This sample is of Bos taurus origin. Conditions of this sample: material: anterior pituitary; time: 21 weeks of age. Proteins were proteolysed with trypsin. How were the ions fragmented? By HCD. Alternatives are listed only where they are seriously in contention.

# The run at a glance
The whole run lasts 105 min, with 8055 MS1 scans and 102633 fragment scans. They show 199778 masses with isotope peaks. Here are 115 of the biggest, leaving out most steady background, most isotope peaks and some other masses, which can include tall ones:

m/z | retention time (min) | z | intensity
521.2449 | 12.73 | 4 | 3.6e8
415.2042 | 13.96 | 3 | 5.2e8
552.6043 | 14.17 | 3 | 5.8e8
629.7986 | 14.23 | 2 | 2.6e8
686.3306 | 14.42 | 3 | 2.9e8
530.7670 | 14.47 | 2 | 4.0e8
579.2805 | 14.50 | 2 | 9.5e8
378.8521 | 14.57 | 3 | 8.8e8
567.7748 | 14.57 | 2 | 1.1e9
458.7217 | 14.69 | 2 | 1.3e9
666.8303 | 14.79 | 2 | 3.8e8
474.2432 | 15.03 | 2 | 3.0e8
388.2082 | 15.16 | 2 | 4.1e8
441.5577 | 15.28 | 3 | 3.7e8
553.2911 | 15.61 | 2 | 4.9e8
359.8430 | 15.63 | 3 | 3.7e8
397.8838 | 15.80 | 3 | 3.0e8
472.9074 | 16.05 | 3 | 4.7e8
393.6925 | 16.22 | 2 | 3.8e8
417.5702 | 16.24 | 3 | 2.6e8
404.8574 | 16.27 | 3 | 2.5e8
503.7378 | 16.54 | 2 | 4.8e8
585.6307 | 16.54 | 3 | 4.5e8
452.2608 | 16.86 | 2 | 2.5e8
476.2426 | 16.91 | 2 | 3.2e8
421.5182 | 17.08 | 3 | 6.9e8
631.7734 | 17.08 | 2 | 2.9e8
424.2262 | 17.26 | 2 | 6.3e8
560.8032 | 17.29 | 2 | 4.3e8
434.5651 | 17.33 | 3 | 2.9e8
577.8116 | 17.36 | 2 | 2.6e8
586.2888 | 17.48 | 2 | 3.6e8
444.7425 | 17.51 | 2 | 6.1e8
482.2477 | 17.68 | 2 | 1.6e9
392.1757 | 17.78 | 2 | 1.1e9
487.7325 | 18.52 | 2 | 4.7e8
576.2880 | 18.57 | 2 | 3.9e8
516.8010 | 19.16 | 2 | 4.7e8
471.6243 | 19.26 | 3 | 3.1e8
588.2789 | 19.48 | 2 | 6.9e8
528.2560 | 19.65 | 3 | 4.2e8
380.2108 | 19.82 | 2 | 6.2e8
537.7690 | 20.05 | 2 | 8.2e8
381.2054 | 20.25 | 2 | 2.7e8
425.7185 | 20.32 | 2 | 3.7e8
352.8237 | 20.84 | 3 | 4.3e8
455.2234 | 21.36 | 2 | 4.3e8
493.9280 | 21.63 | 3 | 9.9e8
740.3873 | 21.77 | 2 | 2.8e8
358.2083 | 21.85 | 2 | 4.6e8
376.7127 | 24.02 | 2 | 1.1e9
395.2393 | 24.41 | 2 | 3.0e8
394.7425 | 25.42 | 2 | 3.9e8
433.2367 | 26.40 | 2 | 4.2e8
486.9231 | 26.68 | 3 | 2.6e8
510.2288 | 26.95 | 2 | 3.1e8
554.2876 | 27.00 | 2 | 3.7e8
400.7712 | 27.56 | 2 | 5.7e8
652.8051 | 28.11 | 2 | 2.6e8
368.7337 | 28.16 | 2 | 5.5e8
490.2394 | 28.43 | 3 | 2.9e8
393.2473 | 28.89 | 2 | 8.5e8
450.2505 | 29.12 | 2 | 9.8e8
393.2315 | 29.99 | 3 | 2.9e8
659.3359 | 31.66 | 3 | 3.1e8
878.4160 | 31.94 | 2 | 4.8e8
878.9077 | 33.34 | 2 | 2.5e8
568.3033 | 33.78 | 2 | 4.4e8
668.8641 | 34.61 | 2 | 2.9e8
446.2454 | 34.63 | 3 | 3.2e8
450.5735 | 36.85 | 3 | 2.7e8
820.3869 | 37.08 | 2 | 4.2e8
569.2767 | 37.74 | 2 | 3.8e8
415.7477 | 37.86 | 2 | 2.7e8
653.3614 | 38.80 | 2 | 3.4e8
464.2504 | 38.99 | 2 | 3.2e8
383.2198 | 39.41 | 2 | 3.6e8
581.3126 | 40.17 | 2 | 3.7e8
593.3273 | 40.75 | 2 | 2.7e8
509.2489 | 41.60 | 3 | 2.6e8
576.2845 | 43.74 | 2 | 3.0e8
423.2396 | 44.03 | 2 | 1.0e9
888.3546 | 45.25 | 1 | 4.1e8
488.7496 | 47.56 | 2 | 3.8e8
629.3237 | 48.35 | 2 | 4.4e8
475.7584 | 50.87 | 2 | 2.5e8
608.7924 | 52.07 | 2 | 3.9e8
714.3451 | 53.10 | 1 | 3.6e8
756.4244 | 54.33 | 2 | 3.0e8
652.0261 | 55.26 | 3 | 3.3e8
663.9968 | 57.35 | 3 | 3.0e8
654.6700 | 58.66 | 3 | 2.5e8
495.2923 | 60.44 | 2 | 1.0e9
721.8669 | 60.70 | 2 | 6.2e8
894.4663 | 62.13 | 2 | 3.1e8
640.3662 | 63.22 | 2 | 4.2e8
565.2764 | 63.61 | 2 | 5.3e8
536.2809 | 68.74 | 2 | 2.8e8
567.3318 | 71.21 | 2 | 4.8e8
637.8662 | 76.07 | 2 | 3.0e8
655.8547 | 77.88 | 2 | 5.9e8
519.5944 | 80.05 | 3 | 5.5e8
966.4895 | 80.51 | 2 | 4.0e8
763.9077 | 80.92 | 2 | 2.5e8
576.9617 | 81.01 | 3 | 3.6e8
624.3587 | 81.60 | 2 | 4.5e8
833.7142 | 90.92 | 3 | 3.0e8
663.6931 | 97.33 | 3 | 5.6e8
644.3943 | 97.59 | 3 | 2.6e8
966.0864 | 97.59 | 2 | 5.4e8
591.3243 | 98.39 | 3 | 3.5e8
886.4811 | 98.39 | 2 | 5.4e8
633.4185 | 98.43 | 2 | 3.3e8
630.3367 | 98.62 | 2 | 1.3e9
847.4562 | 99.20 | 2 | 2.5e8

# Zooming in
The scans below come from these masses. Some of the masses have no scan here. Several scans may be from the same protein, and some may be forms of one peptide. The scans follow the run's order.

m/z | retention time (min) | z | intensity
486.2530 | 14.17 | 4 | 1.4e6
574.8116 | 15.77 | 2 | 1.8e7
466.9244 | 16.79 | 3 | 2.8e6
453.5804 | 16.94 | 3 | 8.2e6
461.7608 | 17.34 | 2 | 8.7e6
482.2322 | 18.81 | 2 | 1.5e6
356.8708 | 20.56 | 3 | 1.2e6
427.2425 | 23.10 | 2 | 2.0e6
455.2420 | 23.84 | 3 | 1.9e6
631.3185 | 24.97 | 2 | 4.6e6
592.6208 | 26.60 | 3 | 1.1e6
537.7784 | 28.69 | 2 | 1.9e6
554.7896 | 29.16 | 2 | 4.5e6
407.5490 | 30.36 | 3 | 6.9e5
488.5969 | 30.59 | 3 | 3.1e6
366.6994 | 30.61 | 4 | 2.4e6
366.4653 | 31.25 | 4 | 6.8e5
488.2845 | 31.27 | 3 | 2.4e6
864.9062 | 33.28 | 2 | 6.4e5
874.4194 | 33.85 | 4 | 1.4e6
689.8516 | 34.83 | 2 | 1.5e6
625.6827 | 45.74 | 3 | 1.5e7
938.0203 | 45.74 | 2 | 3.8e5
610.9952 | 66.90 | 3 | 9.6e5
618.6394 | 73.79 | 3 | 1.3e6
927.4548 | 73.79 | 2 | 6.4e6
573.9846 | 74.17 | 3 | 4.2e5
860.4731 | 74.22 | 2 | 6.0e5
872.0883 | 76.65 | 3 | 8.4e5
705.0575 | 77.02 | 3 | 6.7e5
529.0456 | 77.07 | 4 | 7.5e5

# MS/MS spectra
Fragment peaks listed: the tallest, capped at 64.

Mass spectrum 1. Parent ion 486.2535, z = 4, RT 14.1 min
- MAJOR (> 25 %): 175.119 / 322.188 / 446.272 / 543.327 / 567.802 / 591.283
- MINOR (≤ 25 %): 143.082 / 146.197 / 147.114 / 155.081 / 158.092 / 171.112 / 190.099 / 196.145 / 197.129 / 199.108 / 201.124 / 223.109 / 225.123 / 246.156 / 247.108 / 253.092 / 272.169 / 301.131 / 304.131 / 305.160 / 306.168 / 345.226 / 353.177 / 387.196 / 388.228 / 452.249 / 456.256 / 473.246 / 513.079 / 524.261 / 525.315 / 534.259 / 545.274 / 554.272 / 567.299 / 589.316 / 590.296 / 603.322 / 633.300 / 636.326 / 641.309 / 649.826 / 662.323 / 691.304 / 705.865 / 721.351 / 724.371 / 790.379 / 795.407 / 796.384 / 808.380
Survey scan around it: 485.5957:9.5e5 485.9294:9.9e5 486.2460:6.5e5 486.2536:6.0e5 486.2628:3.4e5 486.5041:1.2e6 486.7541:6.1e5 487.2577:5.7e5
Peptide call: QLEVHHTHTTNTPTVAR - probable
Source protein: Host cell factor 1 (HCFC1, E1BGF3)
Explained peaks:
| m/z | ion |
|---|---|
| 158.09 | y1-NH3 |
| 175.12 | y1 |
| 225.12 | b2-NH3 |
| 246.16 | y2 |
| 272.17 | y5(2+) |
| 345.23 | y3 |
| 353.18 | b3-H2O |
| 446.27 | y4 |
| 452.25 | b4-H2O |
| 525.32 | y5-H2O |
| 543.33 | y5 |
| 589.32 | b5-H2O |
| 590.30 | b5-NH3 |
| 641.31 | b11-NH3(2+) |
| 649.83 | b11(2+) |
| 790.38 | b14-H2O(2+) |

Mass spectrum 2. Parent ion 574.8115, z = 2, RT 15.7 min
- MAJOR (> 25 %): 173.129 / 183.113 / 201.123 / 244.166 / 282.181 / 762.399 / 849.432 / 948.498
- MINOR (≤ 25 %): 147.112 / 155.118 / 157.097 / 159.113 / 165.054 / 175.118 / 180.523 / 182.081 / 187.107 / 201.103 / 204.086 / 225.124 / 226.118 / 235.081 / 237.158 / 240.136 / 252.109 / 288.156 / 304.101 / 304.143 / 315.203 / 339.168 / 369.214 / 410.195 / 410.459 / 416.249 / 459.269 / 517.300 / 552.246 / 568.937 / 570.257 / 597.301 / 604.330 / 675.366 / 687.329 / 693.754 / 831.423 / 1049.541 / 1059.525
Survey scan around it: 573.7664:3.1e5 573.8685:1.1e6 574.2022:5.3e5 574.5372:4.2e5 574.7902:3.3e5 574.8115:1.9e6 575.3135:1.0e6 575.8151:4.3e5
Peptide call: VTSSEKSVSPK - confident
Source protein: Intersectin 2 (ITSN2, A0A3Q1M100)
Explained peaks:
| m/z | ion |
|---|---|
| 147.11 | y1 |
| 159.11 | SV-CO internal |
| 173.13 | a2 |
| 183.11 | b2-H2O |
| 187.11 | SV internal |
| 201.12 | b2 |
| 244.17 | y2 |
| 288.16 | b3 |
| 315.20 | KSV internal |
| 517.30 | y5 |
| 948.50 | y9 |
| 1049.54 | y10 |

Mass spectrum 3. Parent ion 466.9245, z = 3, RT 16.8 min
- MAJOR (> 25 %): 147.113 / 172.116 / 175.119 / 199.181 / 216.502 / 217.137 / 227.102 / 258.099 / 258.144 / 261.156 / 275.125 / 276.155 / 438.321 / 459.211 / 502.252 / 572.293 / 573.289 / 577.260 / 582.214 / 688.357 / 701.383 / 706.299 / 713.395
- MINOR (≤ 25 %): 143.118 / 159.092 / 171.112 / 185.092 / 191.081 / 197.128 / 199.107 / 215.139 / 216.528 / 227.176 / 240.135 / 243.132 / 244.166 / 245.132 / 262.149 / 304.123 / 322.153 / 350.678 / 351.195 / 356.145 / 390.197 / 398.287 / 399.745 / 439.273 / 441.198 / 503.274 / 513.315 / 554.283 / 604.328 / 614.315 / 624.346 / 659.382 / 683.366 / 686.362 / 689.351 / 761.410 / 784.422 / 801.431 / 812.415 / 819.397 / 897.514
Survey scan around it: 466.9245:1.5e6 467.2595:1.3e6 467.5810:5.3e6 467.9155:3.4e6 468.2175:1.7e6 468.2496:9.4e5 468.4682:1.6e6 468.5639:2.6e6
Peptide call: RKLDAEIAPEEK - confident
Source protein: mRNA cap guanine-N(7) methyltransferase (RNMT, F1MHQ5)
Explained peaks:
| m/z | ion |
|---|---|
| 147.11 | y1 |
| 258.14 | y2-H2O |
| 276.16 | y2 |
| 356.15 | PEE internal |
| 398.29 | b3 |
| 502.25 | y4 |
| 513.32 | b4 |
| 573.29 | y5 |
| 713.40 | b6 |
| 897.51 | b8 |
Another precursor seems to contribute: HHPSIQPTLEGGK (3+, m/z 467.58): y3 261.16, b2 275.13, y4 390.20, b4 459.21, b5 572.29, y6 604.33, y7 701.38

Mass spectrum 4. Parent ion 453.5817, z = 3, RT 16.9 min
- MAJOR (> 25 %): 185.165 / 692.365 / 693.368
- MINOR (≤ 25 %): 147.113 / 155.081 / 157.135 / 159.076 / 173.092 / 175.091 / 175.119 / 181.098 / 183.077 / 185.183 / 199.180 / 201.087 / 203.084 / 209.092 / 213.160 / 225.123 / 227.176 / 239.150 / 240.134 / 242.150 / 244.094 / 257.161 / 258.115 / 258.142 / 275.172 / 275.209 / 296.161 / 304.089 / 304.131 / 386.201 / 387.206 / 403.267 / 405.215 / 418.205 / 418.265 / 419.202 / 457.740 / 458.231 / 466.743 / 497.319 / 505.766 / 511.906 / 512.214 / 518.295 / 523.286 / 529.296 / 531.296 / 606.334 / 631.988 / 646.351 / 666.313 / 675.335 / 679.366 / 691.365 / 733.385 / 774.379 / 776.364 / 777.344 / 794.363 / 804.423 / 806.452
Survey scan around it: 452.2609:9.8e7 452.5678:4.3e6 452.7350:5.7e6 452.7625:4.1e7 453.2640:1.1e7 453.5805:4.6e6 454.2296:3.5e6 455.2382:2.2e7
Peptide call: EALLQASQDQKK - confident
Source protein: Moesin (MSN, Q2HJ49)
Explained peaks:
| m/z | ion |
|---|---|
| 147.11 | y1 |
| 173.09 | a2 |
| 183.08 | b2-H2O |
| 201.09 | b2 |
| 275.21 | y2 |
| 296.16 | b3-H2O |
| 403.27 | y3 |
| 457.74 | y8-H2O(2+) |
| 458.23 | y8-NH3(2+) |
| 466.74 | y8(2+) |
| 518.30 | y4 |
| 523.29 | y9(2+) |
| 646.35 | y5 |
| 733.39 | y6 |
| 804.42 | y7 |

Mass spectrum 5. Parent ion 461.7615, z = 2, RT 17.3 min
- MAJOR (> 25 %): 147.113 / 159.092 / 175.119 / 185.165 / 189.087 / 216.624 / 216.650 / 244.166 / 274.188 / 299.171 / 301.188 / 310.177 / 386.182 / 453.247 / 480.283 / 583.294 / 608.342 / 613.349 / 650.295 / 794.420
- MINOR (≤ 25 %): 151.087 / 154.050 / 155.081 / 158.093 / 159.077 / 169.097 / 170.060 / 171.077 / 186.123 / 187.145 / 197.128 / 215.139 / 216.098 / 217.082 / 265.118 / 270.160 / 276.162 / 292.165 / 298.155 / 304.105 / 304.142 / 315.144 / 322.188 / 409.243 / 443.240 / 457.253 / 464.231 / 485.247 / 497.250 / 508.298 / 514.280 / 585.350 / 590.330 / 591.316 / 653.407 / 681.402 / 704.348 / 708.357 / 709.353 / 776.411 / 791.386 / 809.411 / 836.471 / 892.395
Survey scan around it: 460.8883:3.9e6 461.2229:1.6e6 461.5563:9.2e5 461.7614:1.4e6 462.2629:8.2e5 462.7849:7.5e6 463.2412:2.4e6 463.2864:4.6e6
Peptide call: KWQAVYK - confident
Source protein: Calpain small subunit 1 (CAPNS1, P13135)
Explained peaks:
| m/z | ion |
|---|---|
| 147.11 | y1 |
| 159.09 | imm. W |
| 292.17 | y2-H2O |
| 298.16 | b2-NH3 |
| 299.17 | QAV internal |
| 310.18 | y2 |
| 386.18 | WQA internal |
| 409.24 | y3 |
| 443.24 | b3 |
| 453.25 | precursor-NH3(2+) |
| 480.28 | y4 |
| 497.25 | b4-NH3 |
| 514.28 | b4 |
| 585.35 | a5 |
| 591.32 | y5-NH3 |
| 608.34 | y5 |
| 613.35 | b5 |
| 776.41 | b6 |
| 794.42 | y6 |

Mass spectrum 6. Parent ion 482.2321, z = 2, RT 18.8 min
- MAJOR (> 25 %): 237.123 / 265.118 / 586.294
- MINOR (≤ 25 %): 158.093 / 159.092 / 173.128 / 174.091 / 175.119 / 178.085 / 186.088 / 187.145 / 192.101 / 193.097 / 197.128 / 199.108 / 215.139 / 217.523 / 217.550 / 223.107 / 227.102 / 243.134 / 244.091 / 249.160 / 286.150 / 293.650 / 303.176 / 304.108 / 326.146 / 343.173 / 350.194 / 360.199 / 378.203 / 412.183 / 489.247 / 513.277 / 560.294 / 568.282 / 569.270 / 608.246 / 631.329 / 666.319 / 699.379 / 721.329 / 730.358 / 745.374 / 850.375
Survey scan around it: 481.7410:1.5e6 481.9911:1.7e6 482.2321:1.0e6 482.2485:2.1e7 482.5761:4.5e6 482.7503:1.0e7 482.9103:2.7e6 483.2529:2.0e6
Peptide call: LEISGC(cam)ER - probable
Source protein: Methylated-DNA--protein-cysteine methyltransferase (MGMT, A0AAA9TBD1)
Explained peaks:
| m/z | ion |
|---|---|
| 158.09 | y1-NH3 |
| 175.12 | y1 |
| 215.14 | a2 |
| 243.13 | b2 |
| 286.15 | y2-H2O |
| 608.25 | y5 |
| 721.33 | y6 |
| 850.38 | y7 |

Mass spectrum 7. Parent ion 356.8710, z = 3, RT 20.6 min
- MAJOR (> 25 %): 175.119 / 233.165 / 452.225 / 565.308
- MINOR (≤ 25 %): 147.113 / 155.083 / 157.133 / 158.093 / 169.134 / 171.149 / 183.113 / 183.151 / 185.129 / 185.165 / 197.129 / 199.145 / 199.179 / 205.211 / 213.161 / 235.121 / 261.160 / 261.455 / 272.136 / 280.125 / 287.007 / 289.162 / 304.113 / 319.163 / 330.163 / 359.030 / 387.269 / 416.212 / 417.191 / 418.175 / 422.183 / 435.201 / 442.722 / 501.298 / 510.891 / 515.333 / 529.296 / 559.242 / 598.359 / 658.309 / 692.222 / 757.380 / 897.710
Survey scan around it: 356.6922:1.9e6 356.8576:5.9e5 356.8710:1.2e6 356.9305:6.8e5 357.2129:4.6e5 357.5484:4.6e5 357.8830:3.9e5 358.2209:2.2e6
Peptide call: LVVVVHSC(cam)R - confident
Source protein: Extended synaptotagmin-2 (ESYT2, A0AAA9SS32)
Explained peaks:
| m/z | ion |
|---|---|
| 158.09 | y1-NH3 |
| 175.12 | y1 |
| 185.17 | a2 |
| 213.16 | b2 |
| 280.13 | y4(2+) |
| 422.18 | y3 |
| 559.24 | y4 |
| 658.31 | y5 |
| 757.38 | y6 |

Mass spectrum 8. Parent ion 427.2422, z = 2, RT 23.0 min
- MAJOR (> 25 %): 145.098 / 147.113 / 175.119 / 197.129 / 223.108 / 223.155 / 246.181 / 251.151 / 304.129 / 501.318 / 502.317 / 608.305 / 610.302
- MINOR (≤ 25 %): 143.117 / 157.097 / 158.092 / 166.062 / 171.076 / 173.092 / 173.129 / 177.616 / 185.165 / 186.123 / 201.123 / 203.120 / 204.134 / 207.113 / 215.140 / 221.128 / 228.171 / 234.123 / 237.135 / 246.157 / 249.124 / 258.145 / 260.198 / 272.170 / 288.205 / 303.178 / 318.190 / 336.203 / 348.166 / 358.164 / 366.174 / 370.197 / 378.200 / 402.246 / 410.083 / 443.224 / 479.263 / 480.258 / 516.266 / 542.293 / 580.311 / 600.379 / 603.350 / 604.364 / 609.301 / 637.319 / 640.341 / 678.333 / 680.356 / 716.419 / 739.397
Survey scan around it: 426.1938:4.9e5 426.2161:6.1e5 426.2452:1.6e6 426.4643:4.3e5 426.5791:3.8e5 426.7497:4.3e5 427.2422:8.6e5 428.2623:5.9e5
Peptide call: HLDIEVK - probable
Source protein: Coiled-coil-helix-coiled-coil-helix domain containing 3 (CHCHD3, A0AAA9S6M2)
Explained peaks:
| m/z | ion |
|---|---|
| 147.11 | y1 |
| 223.16 | a2 |
| 228.17 | y2-H2O |
| 246.18 | y2 |
| 251.15 | b2 |
| 348.17 | b3-H2O |
| 358.16 | DIE internal |
| 366.17 | b3 |
| 479.26 | b4 |
| 580.31 | a5 |
| 608.31 | b5 |
| 716.42 | y6 |

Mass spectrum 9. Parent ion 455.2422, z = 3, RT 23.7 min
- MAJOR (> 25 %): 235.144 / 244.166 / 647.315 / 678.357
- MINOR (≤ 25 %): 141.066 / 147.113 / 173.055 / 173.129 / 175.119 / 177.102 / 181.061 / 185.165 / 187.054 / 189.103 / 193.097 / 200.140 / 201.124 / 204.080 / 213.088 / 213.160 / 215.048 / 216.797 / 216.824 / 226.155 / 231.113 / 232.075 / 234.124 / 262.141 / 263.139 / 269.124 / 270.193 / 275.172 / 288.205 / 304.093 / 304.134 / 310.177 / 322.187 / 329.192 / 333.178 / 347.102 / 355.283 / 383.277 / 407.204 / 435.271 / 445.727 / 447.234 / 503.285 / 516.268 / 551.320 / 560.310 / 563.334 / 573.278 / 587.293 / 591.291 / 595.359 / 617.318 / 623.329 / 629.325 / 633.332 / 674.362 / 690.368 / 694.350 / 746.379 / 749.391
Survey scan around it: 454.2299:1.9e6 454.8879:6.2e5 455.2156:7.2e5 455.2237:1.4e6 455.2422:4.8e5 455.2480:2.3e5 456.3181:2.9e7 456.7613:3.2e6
Peptide call: RSYPSVNIHYK - probable
Source protein: C-Jun-amino-terminal kinase-interacting protein 3 (MAPK8IP3, M5FKI5)
Explained peaks:
| m/z | ion |
|---|---|
| 147.11 | y1 |
| 310.18 | y2 |
| 407.20 | b3 |
| 447.23 | y3 |
| 573.28 | b5-H2O |
| 591.29 | b5 |
| 674.36 | y5 |

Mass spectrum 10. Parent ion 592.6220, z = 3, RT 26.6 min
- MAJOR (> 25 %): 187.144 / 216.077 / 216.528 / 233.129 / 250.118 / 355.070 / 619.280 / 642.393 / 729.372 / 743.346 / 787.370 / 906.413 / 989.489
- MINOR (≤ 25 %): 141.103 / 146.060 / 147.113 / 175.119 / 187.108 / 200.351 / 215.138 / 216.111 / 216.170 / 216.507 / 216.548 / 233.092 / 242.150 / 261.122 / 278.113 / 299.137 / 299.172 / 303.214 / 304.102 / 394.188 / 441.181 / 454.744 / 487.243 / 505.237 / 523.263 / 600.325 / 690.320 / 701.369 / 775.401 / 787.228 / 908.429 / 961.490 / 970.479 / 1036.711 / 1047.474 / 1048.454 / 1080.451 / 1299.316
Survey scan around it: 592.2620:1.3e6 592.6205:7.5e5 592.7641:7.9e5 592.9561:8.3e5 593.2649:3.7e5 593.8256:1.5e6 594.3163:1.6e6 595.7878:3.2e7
Peptide call: RMQALEPYPANENSR - confident
Source protein: mRNA cap guanine-N(7) methyltransferase (RNMT, F1MHQ5)
Explained peaks:
| m/z | ion |
|---|---|
| 175.12 | y1 |
| 394.19 | y7(2+) |
| 487.24 | b4 |
| 505.24 | y4 |
| 600.33 | b5 |
| 619.28 | y5 |
| 690.32 | y6 |
| 729.37 | b6 |
| 787.37 | y7 |
| 961.49 | a8 |
| 989.49 | b8 |

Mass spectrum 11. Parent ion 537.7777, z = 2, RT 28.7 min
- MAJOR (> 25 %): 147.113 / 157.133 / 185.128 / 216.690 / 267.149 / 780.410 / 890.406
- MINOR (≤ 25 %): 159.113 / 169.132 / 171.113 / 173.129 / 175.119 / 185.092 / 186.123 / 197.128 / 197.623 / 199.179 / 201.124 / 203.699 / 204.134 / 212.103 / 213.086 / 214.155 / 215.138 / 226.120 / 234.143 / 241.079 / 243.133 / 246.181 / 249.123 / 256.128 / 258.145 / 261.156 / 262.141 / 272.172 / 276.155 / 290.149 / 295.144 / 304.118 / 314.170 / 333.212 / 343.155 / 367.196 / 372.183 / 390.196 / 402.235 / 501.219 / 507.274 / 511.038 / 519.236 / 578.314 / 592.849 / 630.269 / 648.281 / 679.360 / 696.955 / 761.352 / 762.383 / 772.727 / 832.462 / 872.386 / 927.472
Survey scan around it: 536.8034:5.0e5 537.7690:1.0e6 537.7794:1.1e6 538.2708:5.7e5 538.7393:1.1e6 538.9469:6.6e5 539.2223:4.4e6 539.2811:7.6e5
Peptide call: FFTTASSSVK - confident
Source protein: Ribosomal L1 domain-containing protein 1 (RSL1D1, A4FV97)
Explained peaks:
| m/z | ion |
|---|---|
| 147.11 | y1 |
| 246.18 | y2 |
| 267.15 | a2 |
| 295.14 | b2 |
| 333.21 | y3 |
| 402.24 | y4-H2O |
| 507.27 | y5 |
| 578.31 | y6 |
| 679.36 | y7 |
| 780.41 | y8 |
| 927.47 | y9 |
Another precursor seems to contribute: AIEIEEENK (2+, m/z 537.77): b2 185.13, y2 261.16, b3 314.17, y3 390.20, y4 519.24, y5 648.28, y7 890.41

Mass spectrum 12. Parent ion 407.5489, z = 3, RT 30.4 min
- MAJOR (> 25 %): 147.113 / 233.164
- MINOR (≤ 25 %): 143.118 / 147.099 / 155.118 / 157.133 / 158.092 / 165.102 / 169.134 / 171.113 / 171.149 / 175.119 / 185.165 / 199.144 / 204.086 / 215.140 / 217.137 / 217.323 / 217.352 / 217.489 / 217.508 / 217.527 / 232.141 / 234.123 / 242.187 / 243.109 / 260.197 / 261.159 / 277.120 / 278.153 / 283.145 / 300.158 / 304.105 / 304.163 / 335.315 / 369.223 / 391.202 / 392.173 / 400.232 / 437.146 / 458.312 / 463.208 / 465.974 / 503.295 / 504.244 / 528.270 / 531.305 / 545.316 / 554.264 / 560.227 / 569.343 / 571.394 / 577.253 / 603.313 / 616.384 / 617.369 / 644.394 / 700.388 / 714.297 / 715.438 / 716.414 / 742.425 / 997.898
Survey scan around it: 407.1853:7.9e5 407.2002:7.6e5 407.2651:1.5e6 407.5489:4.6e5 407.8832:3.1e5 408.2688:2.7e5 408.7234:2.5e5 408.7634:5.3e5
Peptide call: FRVAGINAC(cam)GR - confident
Source protein: Host cell factor 1 (HCFC1, E1BGF3)
Explained peaks:
| m/z | ion |
|---|---|
| 158.09 | y1-NH3 |
| 175.12 | y1 |
| 232.14 | y2 |
| 392.17 | y3 |
| 463.21 | y4 |
| 531.31 | b5 |
| 560.23 | y5-NH3 |
| 577.25 | y5 |
| 644.39 | b6 |

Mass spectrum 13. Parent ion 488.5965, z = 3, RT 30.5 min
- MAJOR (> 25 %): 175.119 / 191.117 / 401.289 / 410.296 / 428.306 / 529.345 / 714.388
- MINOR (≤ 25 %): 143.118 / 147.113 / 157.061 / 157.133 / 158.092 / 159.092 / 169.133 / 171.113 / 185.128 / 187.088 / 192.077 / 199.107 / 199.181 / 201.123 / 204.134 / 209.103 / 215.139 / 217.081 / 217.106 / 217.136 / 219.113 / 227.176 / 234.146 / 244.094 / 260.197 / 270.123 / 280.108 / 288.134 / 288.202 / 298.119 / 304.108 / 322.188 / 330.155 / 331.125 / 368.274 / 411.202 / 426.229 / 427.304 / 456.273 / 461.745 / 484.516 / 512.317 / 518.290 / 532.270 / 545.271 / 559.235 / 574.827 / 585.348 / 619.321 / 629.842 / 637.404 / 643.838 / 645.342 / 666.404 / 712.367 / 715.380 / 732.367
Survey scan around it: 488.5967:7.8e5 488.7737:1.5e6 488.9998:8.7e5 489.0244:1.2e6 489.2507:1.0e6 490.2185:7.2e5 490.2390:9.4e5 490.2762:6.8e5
Peptide call: EWLLAHEGRPAGK - confident
Source protein: Methylated-DNA--protein-cysteine methyltransferase (MGMT, A0AAA9TBD1)
Explained peaks:
| m/z | ion |
|---|---|
| 147.11 | y1 |
| 159.09 | imm. W |
| 204.13 | y2 |
| 288.13 | a2 |
| 298.12 | b2-H2O |
| 411.20 | b3-H2O |
| 426.23 | y8(2+) |
| 461.75 | y9(2+) |
| 518.29 | y10(2+) |
| 574.83 | y11(2+) |
| 585.35 | y6 |
| 714.39 | y7 |
Another precursor seems to contribute: RWLYQRPQASHQLLR (4+, m/z 488.77): y1 175.12, y2 288.20, y3 401.29, b3 456.27, y4 529.35, y5 666.40

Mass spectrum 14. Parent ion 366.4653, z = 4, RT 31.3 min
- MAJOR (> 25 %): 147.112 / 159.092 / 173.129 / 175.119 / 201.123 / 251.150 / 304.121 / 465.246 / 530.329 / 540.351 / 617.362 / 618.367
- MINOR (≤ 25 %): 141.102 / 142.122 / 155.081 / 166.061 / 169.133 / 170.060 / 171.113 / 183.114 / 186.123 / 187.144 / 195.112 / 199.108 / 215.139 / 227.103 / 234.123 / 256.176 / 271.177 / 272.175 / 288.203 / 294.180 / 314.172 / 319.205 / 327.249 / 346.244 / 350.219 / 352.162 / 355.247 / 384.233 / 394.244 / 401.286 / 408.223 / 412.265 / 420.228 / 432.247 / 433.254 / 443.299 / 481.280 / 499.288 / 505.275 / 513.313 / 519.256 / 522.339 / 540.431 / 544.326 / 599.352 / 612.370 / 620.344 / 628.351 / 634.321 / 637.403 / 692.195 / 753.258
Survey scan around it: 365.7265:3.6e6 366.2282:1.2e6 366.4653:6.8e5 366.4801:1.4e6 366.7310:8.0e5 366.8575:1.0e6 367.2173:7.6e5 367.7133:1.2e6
Peptide call: RVVGWSGPVPRPR - probable
Source protein: Host cell factor 1 (HCFC1, E1BGF3)
Explained peaks:
| m/z | ion |
|---|---|
| 159.09 | imm. W |
| 175.12 | y1 |
| 256.18 | b2 |
| 272.18 | y2 |
| 327.25 | a3 |
| 355.25 | b3 |
| 412.27 | b4 |
| 420.23 | b8(2+) |
| 433.25 | y8(2+) |

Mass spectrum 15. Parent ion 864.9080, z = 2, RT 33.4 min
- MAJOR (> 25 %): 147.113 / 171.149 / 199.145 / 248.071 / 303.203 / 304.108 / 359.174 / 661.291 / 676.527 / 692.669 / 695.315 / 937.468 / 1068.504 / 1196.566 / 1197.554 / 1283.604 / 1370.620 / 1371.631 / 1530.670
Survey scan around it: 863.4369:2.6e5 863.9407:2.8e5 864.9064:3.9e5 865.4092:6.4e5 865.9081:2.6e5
Peptide call: VVC(cam)SSGAMGNYSGGVGVK - probable
Source protein: Methylated-DNA--protein-cysteine methyltransferase (MGMT, A0AAA9TBD1)
Explained peaks:
| m/z | ion |
|---|---|
| 147.11 | y1 |
| 171.15 | a2 |
| 199.15 | b2 |
| 248.07 | C(cam)S internal |
| 303.20 | y3 |
| 359.17 | b3 |
| 661.29 | b7 |
| 937.47 | y10 |
| 1068.50 | y11 |
| 1196.57 | y13 |
| 1283.60 | y14 |
| 1370.62 | y15 |
| 1371.63 | y15 isotope |
| 1530.67 | y16 |

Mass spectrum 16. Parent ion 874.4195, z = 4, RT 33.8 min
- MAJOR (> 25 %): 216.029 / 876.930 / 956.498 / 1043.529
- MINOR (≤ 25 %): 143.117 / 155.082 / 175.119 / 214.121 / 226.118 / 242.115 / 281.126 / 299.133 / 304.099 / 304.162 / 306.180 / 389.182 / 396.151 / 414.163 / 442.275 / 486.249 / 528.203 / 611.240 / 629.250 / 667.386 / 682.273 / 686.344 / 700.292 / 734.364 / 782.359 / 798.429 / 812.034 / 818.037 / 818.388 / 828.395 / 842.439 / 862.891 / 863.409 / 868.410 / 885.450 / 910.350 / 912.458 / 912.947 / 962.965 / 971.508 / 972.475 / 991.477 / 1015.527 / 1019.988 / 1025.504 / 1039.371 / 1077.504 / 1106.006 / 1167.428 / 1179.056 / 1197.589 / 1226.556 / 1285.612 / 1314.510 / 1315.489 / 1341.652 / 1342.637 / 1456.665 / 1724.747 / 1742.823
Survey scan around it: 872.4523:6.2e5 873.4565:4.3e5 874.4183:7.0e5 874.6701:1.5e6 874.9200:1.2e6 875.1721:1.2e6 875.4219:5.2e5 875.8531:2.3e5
Peptide call: VSVRPQMSASPGSGDGGTAPSTPVAGGDERPGVEER - confident
Source protein: Extended synaptotagmin-2 (ESYT2, A0AAA9SS32)
Explained peaks:
| m/z | ion |
|---|---|
| 155.08 | PG internal |
| 175.12 | y1 |
| 226.12 | PQ internal |
| 242.12 | SPG internal |
| 299.13 | PGSG internal |
| 304.16 | y2 |
| 414.16 | PGSGD internal |
| 442.28 | b4 |
| 486.25 | y8(2+) |
| 667.39 | b6 |
| 686.34 | y6 |
| 734.36 | y14(2+) |
| 798.43 | b7 |
| 818.04 | y26(3+) |
| 828.40 | y16(2+) |
| 842.44 | y7 |
| 862.89 | b19-H2O(2+) |
| 863.41 | b19-NH3(2+) |
| 868.41 | y17-NH3(2+) |
| 876.93 | y17(2+) |
| 885.45 | b8 |
| 912.46 | y18(2+) |
| 956.50 | b9 |
| 962.97 | y19(2+) |
| 971.51 | y8 |
| 991.48 | y20(2+) |
| 1015.53 | a10 |
| 1019.99 | y21(2+) |
| 1025.50 | b10-H2O |
| 1043.53 | b10 |
| 1077.50 | y22(2+) |
| 1106.01 | y23(2+) |
| 1197.59 | b12 |
| 1226.56 | y26(2+) |
| 1341.65 | b14 |
| 1456.67 | b15 |
| 1742.82 | b19 |

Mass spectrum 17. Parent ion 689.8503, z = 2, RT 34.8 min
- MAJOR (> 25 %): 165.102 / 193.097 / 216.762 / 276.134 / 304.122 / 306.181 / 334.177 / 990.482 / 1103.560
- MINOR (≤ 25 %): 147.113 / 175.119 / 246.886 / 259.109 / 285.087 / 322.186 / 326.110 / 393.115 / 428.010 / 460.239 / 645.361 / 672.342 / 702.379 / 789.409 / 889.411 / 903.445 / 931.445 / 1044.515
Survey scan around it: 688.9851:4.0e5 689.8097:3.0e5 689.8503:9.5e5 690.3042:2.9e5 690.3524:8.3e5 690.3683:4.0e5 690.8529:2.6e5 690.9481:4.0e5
Peptide call: FQLSNSGPNSSLK - confident
Source protein: Extended synaptotagmin-2 (ESYT2, A0AAA9SS32)
Explained peaks:
| m/z | ion |
|---|---|
| 147.11 | y1 |
| 259.11 | b2-NH3 |
| 276.13 | b2 |
| 645.36 | y6 |
| 702.38 | y7 |
| 789.41 | y8 |
| 903.45 | y9 |
| 990.48 | y10 |
| 1103.56 | y11 |

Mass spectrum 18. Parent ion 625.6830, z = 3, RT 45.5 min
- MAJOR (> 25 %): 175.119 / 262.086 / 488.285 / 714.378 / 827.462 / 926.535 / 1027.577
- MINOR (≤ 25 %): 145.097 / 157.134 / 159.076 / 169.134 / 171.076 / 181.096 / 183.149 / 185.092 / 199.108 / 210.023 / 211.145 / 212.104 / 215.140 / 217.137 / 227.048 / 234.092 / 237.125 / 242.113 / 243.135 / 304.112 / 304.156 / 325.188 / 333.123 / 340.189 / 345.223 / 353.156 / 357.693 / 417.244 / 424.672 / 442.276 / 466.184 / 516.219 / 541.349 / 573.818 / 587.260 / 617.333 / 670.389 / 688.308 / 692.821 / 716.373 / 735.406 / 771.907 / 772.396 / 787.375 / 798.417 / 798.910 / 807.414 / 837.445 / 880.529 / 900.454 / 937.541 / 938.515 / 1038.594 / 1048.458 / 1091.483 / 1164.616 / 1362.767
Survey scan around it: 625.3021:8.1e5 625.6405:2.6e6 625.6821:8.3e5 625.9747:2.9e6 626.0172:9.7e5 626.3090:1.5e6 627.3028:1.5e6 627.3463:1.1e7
Peptide call: PSAEKPQVTGPIEVPVAR - confident
Source protein: Cysteine-rich protein 2 (CRIP2, Q0VFX8)
Explained peaks:
| m/z | ion |
|---|---|
| 175.12 | y1 |
| 185.09 | b2 |
| 345.22 | y3 |
| 442.28 | y4 |
| 541.35 | y5 |
| 670.39 | y6 |
| 837.45 | b8 |
| 880.53 | y8 |
| 937.54 | y9 |
| 1038.59 | y10 |
| 1362.77 | y13 |

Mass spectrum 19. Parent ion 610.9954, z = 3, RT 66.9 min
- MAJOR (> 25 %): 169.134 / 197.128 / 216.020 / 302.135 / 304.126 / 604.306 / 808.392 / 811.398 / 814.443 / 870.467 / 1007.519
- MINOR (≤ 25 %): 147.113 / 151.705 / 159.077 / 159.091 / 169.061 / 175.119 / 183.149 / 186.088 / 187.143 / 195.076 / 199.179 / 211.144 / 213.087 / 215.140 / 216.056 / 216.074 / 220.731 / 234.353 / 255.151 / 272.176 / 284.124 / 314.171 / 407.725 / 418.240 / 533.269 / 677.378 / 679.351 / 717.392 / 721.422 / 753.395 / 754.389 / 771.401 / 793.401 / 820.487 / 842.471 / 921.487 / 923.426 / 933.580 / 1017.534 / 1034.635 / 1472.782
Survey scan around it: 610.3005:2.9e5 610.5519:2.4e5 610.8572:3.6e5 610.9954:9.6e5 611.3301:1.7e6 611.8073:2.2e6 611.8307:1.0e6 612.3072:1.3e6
Peptide call: ERPTSLSVFPLADGSVR - confident
Source protein: C-Jun-amino-terminal kinase-interacting protein 3 (MAPK8IP3, M5FKI5)
Explained peaks:
| m/z | ion |
|---|---|
| 175.12 | y1 |
| 407.73 | y8(2+) |
| 418.24 | y4 |
| 533.27 | y5 |
| 604.31 | y6 |
| 717.39 | y7 |
| 753.40 | b7-H2O |
| 771.40 | b7 |
| 814.44 | y8 |
| 842.47 | y16-H2O(2+) |
| 870.47 | b8 |
| 1017.53 | b9 |

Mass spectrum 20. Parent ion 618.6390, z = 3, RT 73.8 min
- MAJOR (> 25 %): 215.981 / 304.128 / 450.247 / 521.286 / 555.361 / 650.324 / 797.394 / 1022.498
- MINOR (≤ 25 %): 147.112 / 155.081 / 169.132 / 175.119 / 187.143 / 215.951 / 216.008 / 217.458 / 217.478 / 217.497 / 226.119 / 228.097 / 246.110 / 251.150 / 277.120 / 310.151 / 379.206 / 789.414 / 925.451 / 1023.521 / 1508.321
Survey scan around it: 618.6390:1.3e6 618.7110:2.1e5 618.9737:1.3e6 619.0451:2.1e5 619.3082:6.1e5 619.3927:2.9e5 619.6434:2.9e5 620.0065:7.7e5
Peptide call: SGTIGSSELPGAFEAAGFR - confident
Source protein: Calpain small subunit 1 (CAPNS1, P13135)
Explained peaks:
| m/z | ion |
|---|---|
| 175.12 | y1 |
| 226.12 | PGA internal |
| 228.10 | b3-H2O |
| 246.11 | b3 |
| 379.21 | y3 |
| 450.25 | y4 |
| 521.29 | y5 |
| 650.32 | y6 |
| 797.39 | y7 |
| 925.45 | y9 |
| 1022.50 | y10 |

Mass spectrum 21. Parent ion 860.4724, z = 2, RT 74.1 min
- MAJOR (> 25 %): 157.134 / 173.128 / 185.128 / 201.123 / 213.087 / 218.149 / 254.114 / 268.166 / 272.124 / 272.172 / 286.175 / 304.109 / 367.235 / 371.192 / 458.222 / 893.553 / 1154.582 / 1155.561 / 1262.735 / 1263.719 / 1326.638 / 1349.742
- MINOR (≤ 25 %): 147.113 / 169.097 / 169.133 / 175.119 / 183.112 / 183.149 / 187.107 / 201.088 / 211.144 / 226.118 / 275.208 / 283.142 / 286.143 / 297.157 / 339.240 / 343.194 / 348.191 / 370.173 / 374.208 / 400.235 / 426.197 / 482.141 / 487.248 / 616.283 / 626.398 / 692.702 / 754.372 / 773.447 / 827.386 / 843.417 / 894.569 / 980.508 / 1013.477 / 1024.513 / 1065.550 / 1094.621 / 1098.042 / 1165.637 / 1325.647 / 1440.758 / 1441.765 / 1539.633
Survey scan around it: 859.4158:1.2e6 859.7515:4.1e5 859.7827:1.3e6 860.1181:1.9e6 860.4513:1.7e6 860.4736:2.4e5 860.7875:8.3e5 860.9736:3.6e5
Peptide call: (ac)-ASAVSPANSPAVLLQPR - confident
Source protein: Host cell factor 1 (HCFC1, E1BGF3)
Explained peaks:
| m/z | ion |
|---|---|
| 175.12 | y1 |
| 201.09 | b2 |
| 254.11 | b3-H2O |
| 268.17 | PAV internal |
| 272.12 | b3 |
| 272.17 | y2 |
| 283.14 | PAN internal |
| 343.19 | a4 |
| 370.17 | SPAN internal |
| 371.19 | b4 |
| 400.24 | y3 |
| 458.22 | b5 |
| 626.40 | y5 |
| 827.39 | b9 |
| 893.55 | y8 |
| 1094.62 | y10 |
| 1262.74 | y12 |
| 1349.74 | y13 |

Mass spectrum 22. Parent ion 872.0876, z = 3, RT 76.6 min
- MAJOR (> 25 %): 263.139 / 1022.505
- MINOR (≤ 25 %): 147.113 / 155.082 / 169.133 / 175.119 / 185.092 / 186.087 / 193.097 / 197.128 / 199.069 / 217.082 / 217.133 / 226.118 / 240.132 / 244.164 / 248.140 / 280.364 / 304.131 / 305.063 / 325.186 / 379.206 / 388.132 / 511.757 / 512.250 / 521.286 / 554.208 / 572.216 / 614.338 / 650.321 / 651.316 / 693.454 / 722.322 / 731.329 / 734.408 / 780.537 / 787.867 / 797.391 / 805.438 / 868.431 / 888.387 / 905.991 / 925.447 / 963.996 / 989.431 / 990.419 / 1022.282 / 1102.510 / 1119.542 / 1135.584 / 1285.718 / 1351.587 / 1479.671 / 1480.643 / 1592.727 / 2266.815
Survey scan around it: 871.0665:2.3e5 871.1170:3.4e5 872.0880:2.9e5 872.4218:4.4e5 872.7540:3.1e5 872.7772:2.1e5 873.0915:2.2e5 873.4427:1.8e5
Against scan 20, this peptide measures about 760.35 Da heavier. Shared peaks include scan 20's y1, y3, y5, y6, y7, y9 and y10.
Peptide call: QFDVDRSGTIGSSELPGAFEAAGFR - probable
Source protein: Calpain small subunit 1 (CAPNS1, P13135)
Explained peaks:
| m/z | ion |
|---|---|
| 155.08 | PG internal |
| 175.12 | y1 |
| 199.07 | SE-H2O internal |
| 217.08 | SE internal |
| 226.12 | PGA internal |
| 248.14 | a2 |
| 379.21 | y3 |
| 511.76 | y10(2+) |
| 521.29 | y5 |
| 650.32 | y6 |
| 731.33 | b14-H2O(2+) |
| 787.87 | b15-H2O(2+) |
| 797.39 | y7 |
| 868.43 | y8 |
| 888.39 | b8-NH3 |
| 925.45 | y9 |
| 989.43 | b9-NH3 |
| 1022.51 | y10 |
| 1102.51 | b10-NH3 |
| 1119.54 | b10 |
| 1135.58 | y11 |
| 1479.67 | b14 |
| 1592.73 | b15 |

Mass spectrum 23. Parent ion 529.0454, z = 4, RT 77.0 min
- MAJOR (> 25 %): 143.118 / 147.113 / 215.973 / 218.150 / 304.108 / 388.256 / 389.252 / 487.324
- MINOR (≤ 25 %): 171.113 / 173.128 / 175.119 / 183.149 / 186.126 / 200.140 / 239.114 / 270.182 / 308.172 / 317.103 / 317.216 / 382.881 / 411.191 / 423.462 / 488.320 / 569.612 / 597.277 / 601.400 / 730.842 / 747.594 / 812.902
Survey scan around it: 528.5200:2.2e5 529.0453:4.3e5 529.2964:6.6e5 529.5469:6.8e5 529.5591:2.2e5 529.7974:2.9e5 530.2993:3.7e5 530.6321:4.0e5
Peptide call: IGHTGMPIQHIVENVVAVAK - probable
Source protein: Ribosomal L1 domain-containing protein 1 (RSL1D1, A4FV97)
Explained peaks:
| m/z | ion |
|---|---|
| 143.12 | a2 |
| 147.11 | y1 |
| 171.11 | b2 |
| 200.14 | y2-H2O |
| 218.15 | y2 |
| 239.11 | HT internal |
| 270.18 | VVA internal |
| 308.17 | b3 |
| 317.22 | y3 |
| 388.26 | y4 |
| 487.32 | y5 |
| 597.28 | b6 |

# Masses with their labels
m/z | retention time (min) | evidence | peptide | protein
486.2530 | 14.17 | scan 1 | QLEVHHTHTTNTPTVAR | HCFC1
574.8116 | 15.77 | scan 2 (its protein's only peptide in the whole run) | VTSSEKSVSPK | ITSN2 (rests on one peptide)
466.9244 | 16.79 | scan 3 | RKLDAEIAPEEK | RNMT
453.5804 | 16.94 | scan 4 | EALLQASQDQKK | MSN
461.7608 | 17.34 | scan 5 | KWQAVYK | CAPNS1
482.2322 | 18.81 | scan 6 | LEISGC(cam)ER | MGMT
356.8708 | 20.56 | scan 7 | LVVVVHSC(cam)R | ESYT2
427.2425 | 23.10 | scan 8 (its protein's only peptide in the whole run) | HLDIEVK | CHCHD3 (rests on one peptide)
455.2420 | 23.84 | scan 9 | RSYPSVNIHYK | MAPK8IP3
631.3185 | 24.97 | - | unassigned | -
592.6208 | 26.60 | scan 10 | RMQALEPYPANENSR | RNMT
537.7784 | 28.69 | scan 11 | FFTTASSSVK | RSL1D1
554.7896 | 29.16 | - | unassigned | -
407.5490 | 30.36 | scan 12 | FRVAGINAC(cam)GR | HCFC1
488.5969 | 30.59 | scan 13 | EWLLAHEGRPAGK | MGMT
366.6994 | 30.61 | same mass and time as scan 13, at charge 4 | EWLLAHEGRPAGK | MGMT
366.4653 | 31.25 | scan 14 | RVVGWSGPVPRPR | HCFC1
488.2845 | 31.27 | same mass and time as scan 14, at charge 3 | RVVGWSGPVPRPR | HCFC1
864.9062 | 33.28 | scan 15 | VVC(cam)SSGAMGNYSGGVGVK | MGMT
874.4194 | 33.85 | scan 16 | VSVRPQMSASPGSGDGGTAPSTPVAGGDERPGVEER | ESYT2
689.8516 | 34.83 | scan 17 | FQLSNSGPNSSLK | ESYT2
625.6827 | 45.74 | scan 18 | PSAEKPQVTGPIEVPVAR | CRIP2
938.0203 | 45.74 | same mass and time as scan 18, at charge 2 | PSAEKPQVTGPIEVPVAR | CRIP2
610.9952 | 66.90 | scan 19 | ERPTSLSVFPLADGSVR | MAPK8IP3
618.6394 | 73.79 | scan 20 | SGTIGSSELPGAFEAAGFR | CAPNS1
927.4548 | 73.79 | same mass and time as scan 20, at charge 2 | SGTIGSSELPGAFEAAGFR | CAPNS1
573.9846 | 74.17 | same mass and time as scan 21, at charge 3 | (ac)-ASAVSPANSPAVLLQPR | HCFC1
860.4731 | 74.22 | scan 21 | (ac)-ASAVSPANSPAVLLQPR | HCFC1
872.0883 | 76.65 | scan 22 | QFDVDRSGTIGSSELPGAFEAAGFR | CAPNS1
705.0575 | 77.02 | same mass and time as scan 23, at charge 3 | IGHTGMPIQHIVENVVAVAK | RSL1D1
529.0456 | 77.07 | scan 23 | IGHTGMPIQHIVENVVAVAK | RSL1D1

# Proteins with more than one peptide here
- Scans 1, 12, 14 and 21: 4 peptides of Host cell factor 1 (HCFC1, E1BGF3). These scans cover residues 2-18, 21-33, 1224-1240 and 1878-1888 of its 2049 residues.
- Scans 3 and 10: 2 peptides of mRNA cap guanine-N(7) methyltransferase (RNMT, F1MHQ5). These scans cover residues 83-94 and 415-429 of its 477 residues.
- Scans 5, 20 and 22: 3 peptides of Calpain small subunit 1 (CAPNS1, P13135). These scans cover residues 168-199 of its 263 residues.
- Scans 6, 13 and 15: 3 peptides of Methylated-DNA--protein-cysteine methyltransferase (MGMT, A0AAA9TBD1). These scans cover residues 155-162 and 288-318 of its 347 residues.
- Scans 7, 16 and 17: 3 peptides of Extended synaptotagmin-2 (ESYT2, A0AAA9SS32). These scans cover residues 639-651, 688-723 and 811-819 of its 929 residues.
- Scans 9 and 19: 2 peptides of C-Jun-amino-terminal kinase-interacting protein 3 (MAPK8IP3, M5FKI5). These scans cover residues 212-228 and 593-603 of its 1337 residues.
- Scans 11 and 23: 2 peptides of Ribosomal L1 domain-containing protein 1 (RSL1D1, A4FV97). These scans cover residues 214-233 and 454-463 of its 482 residues.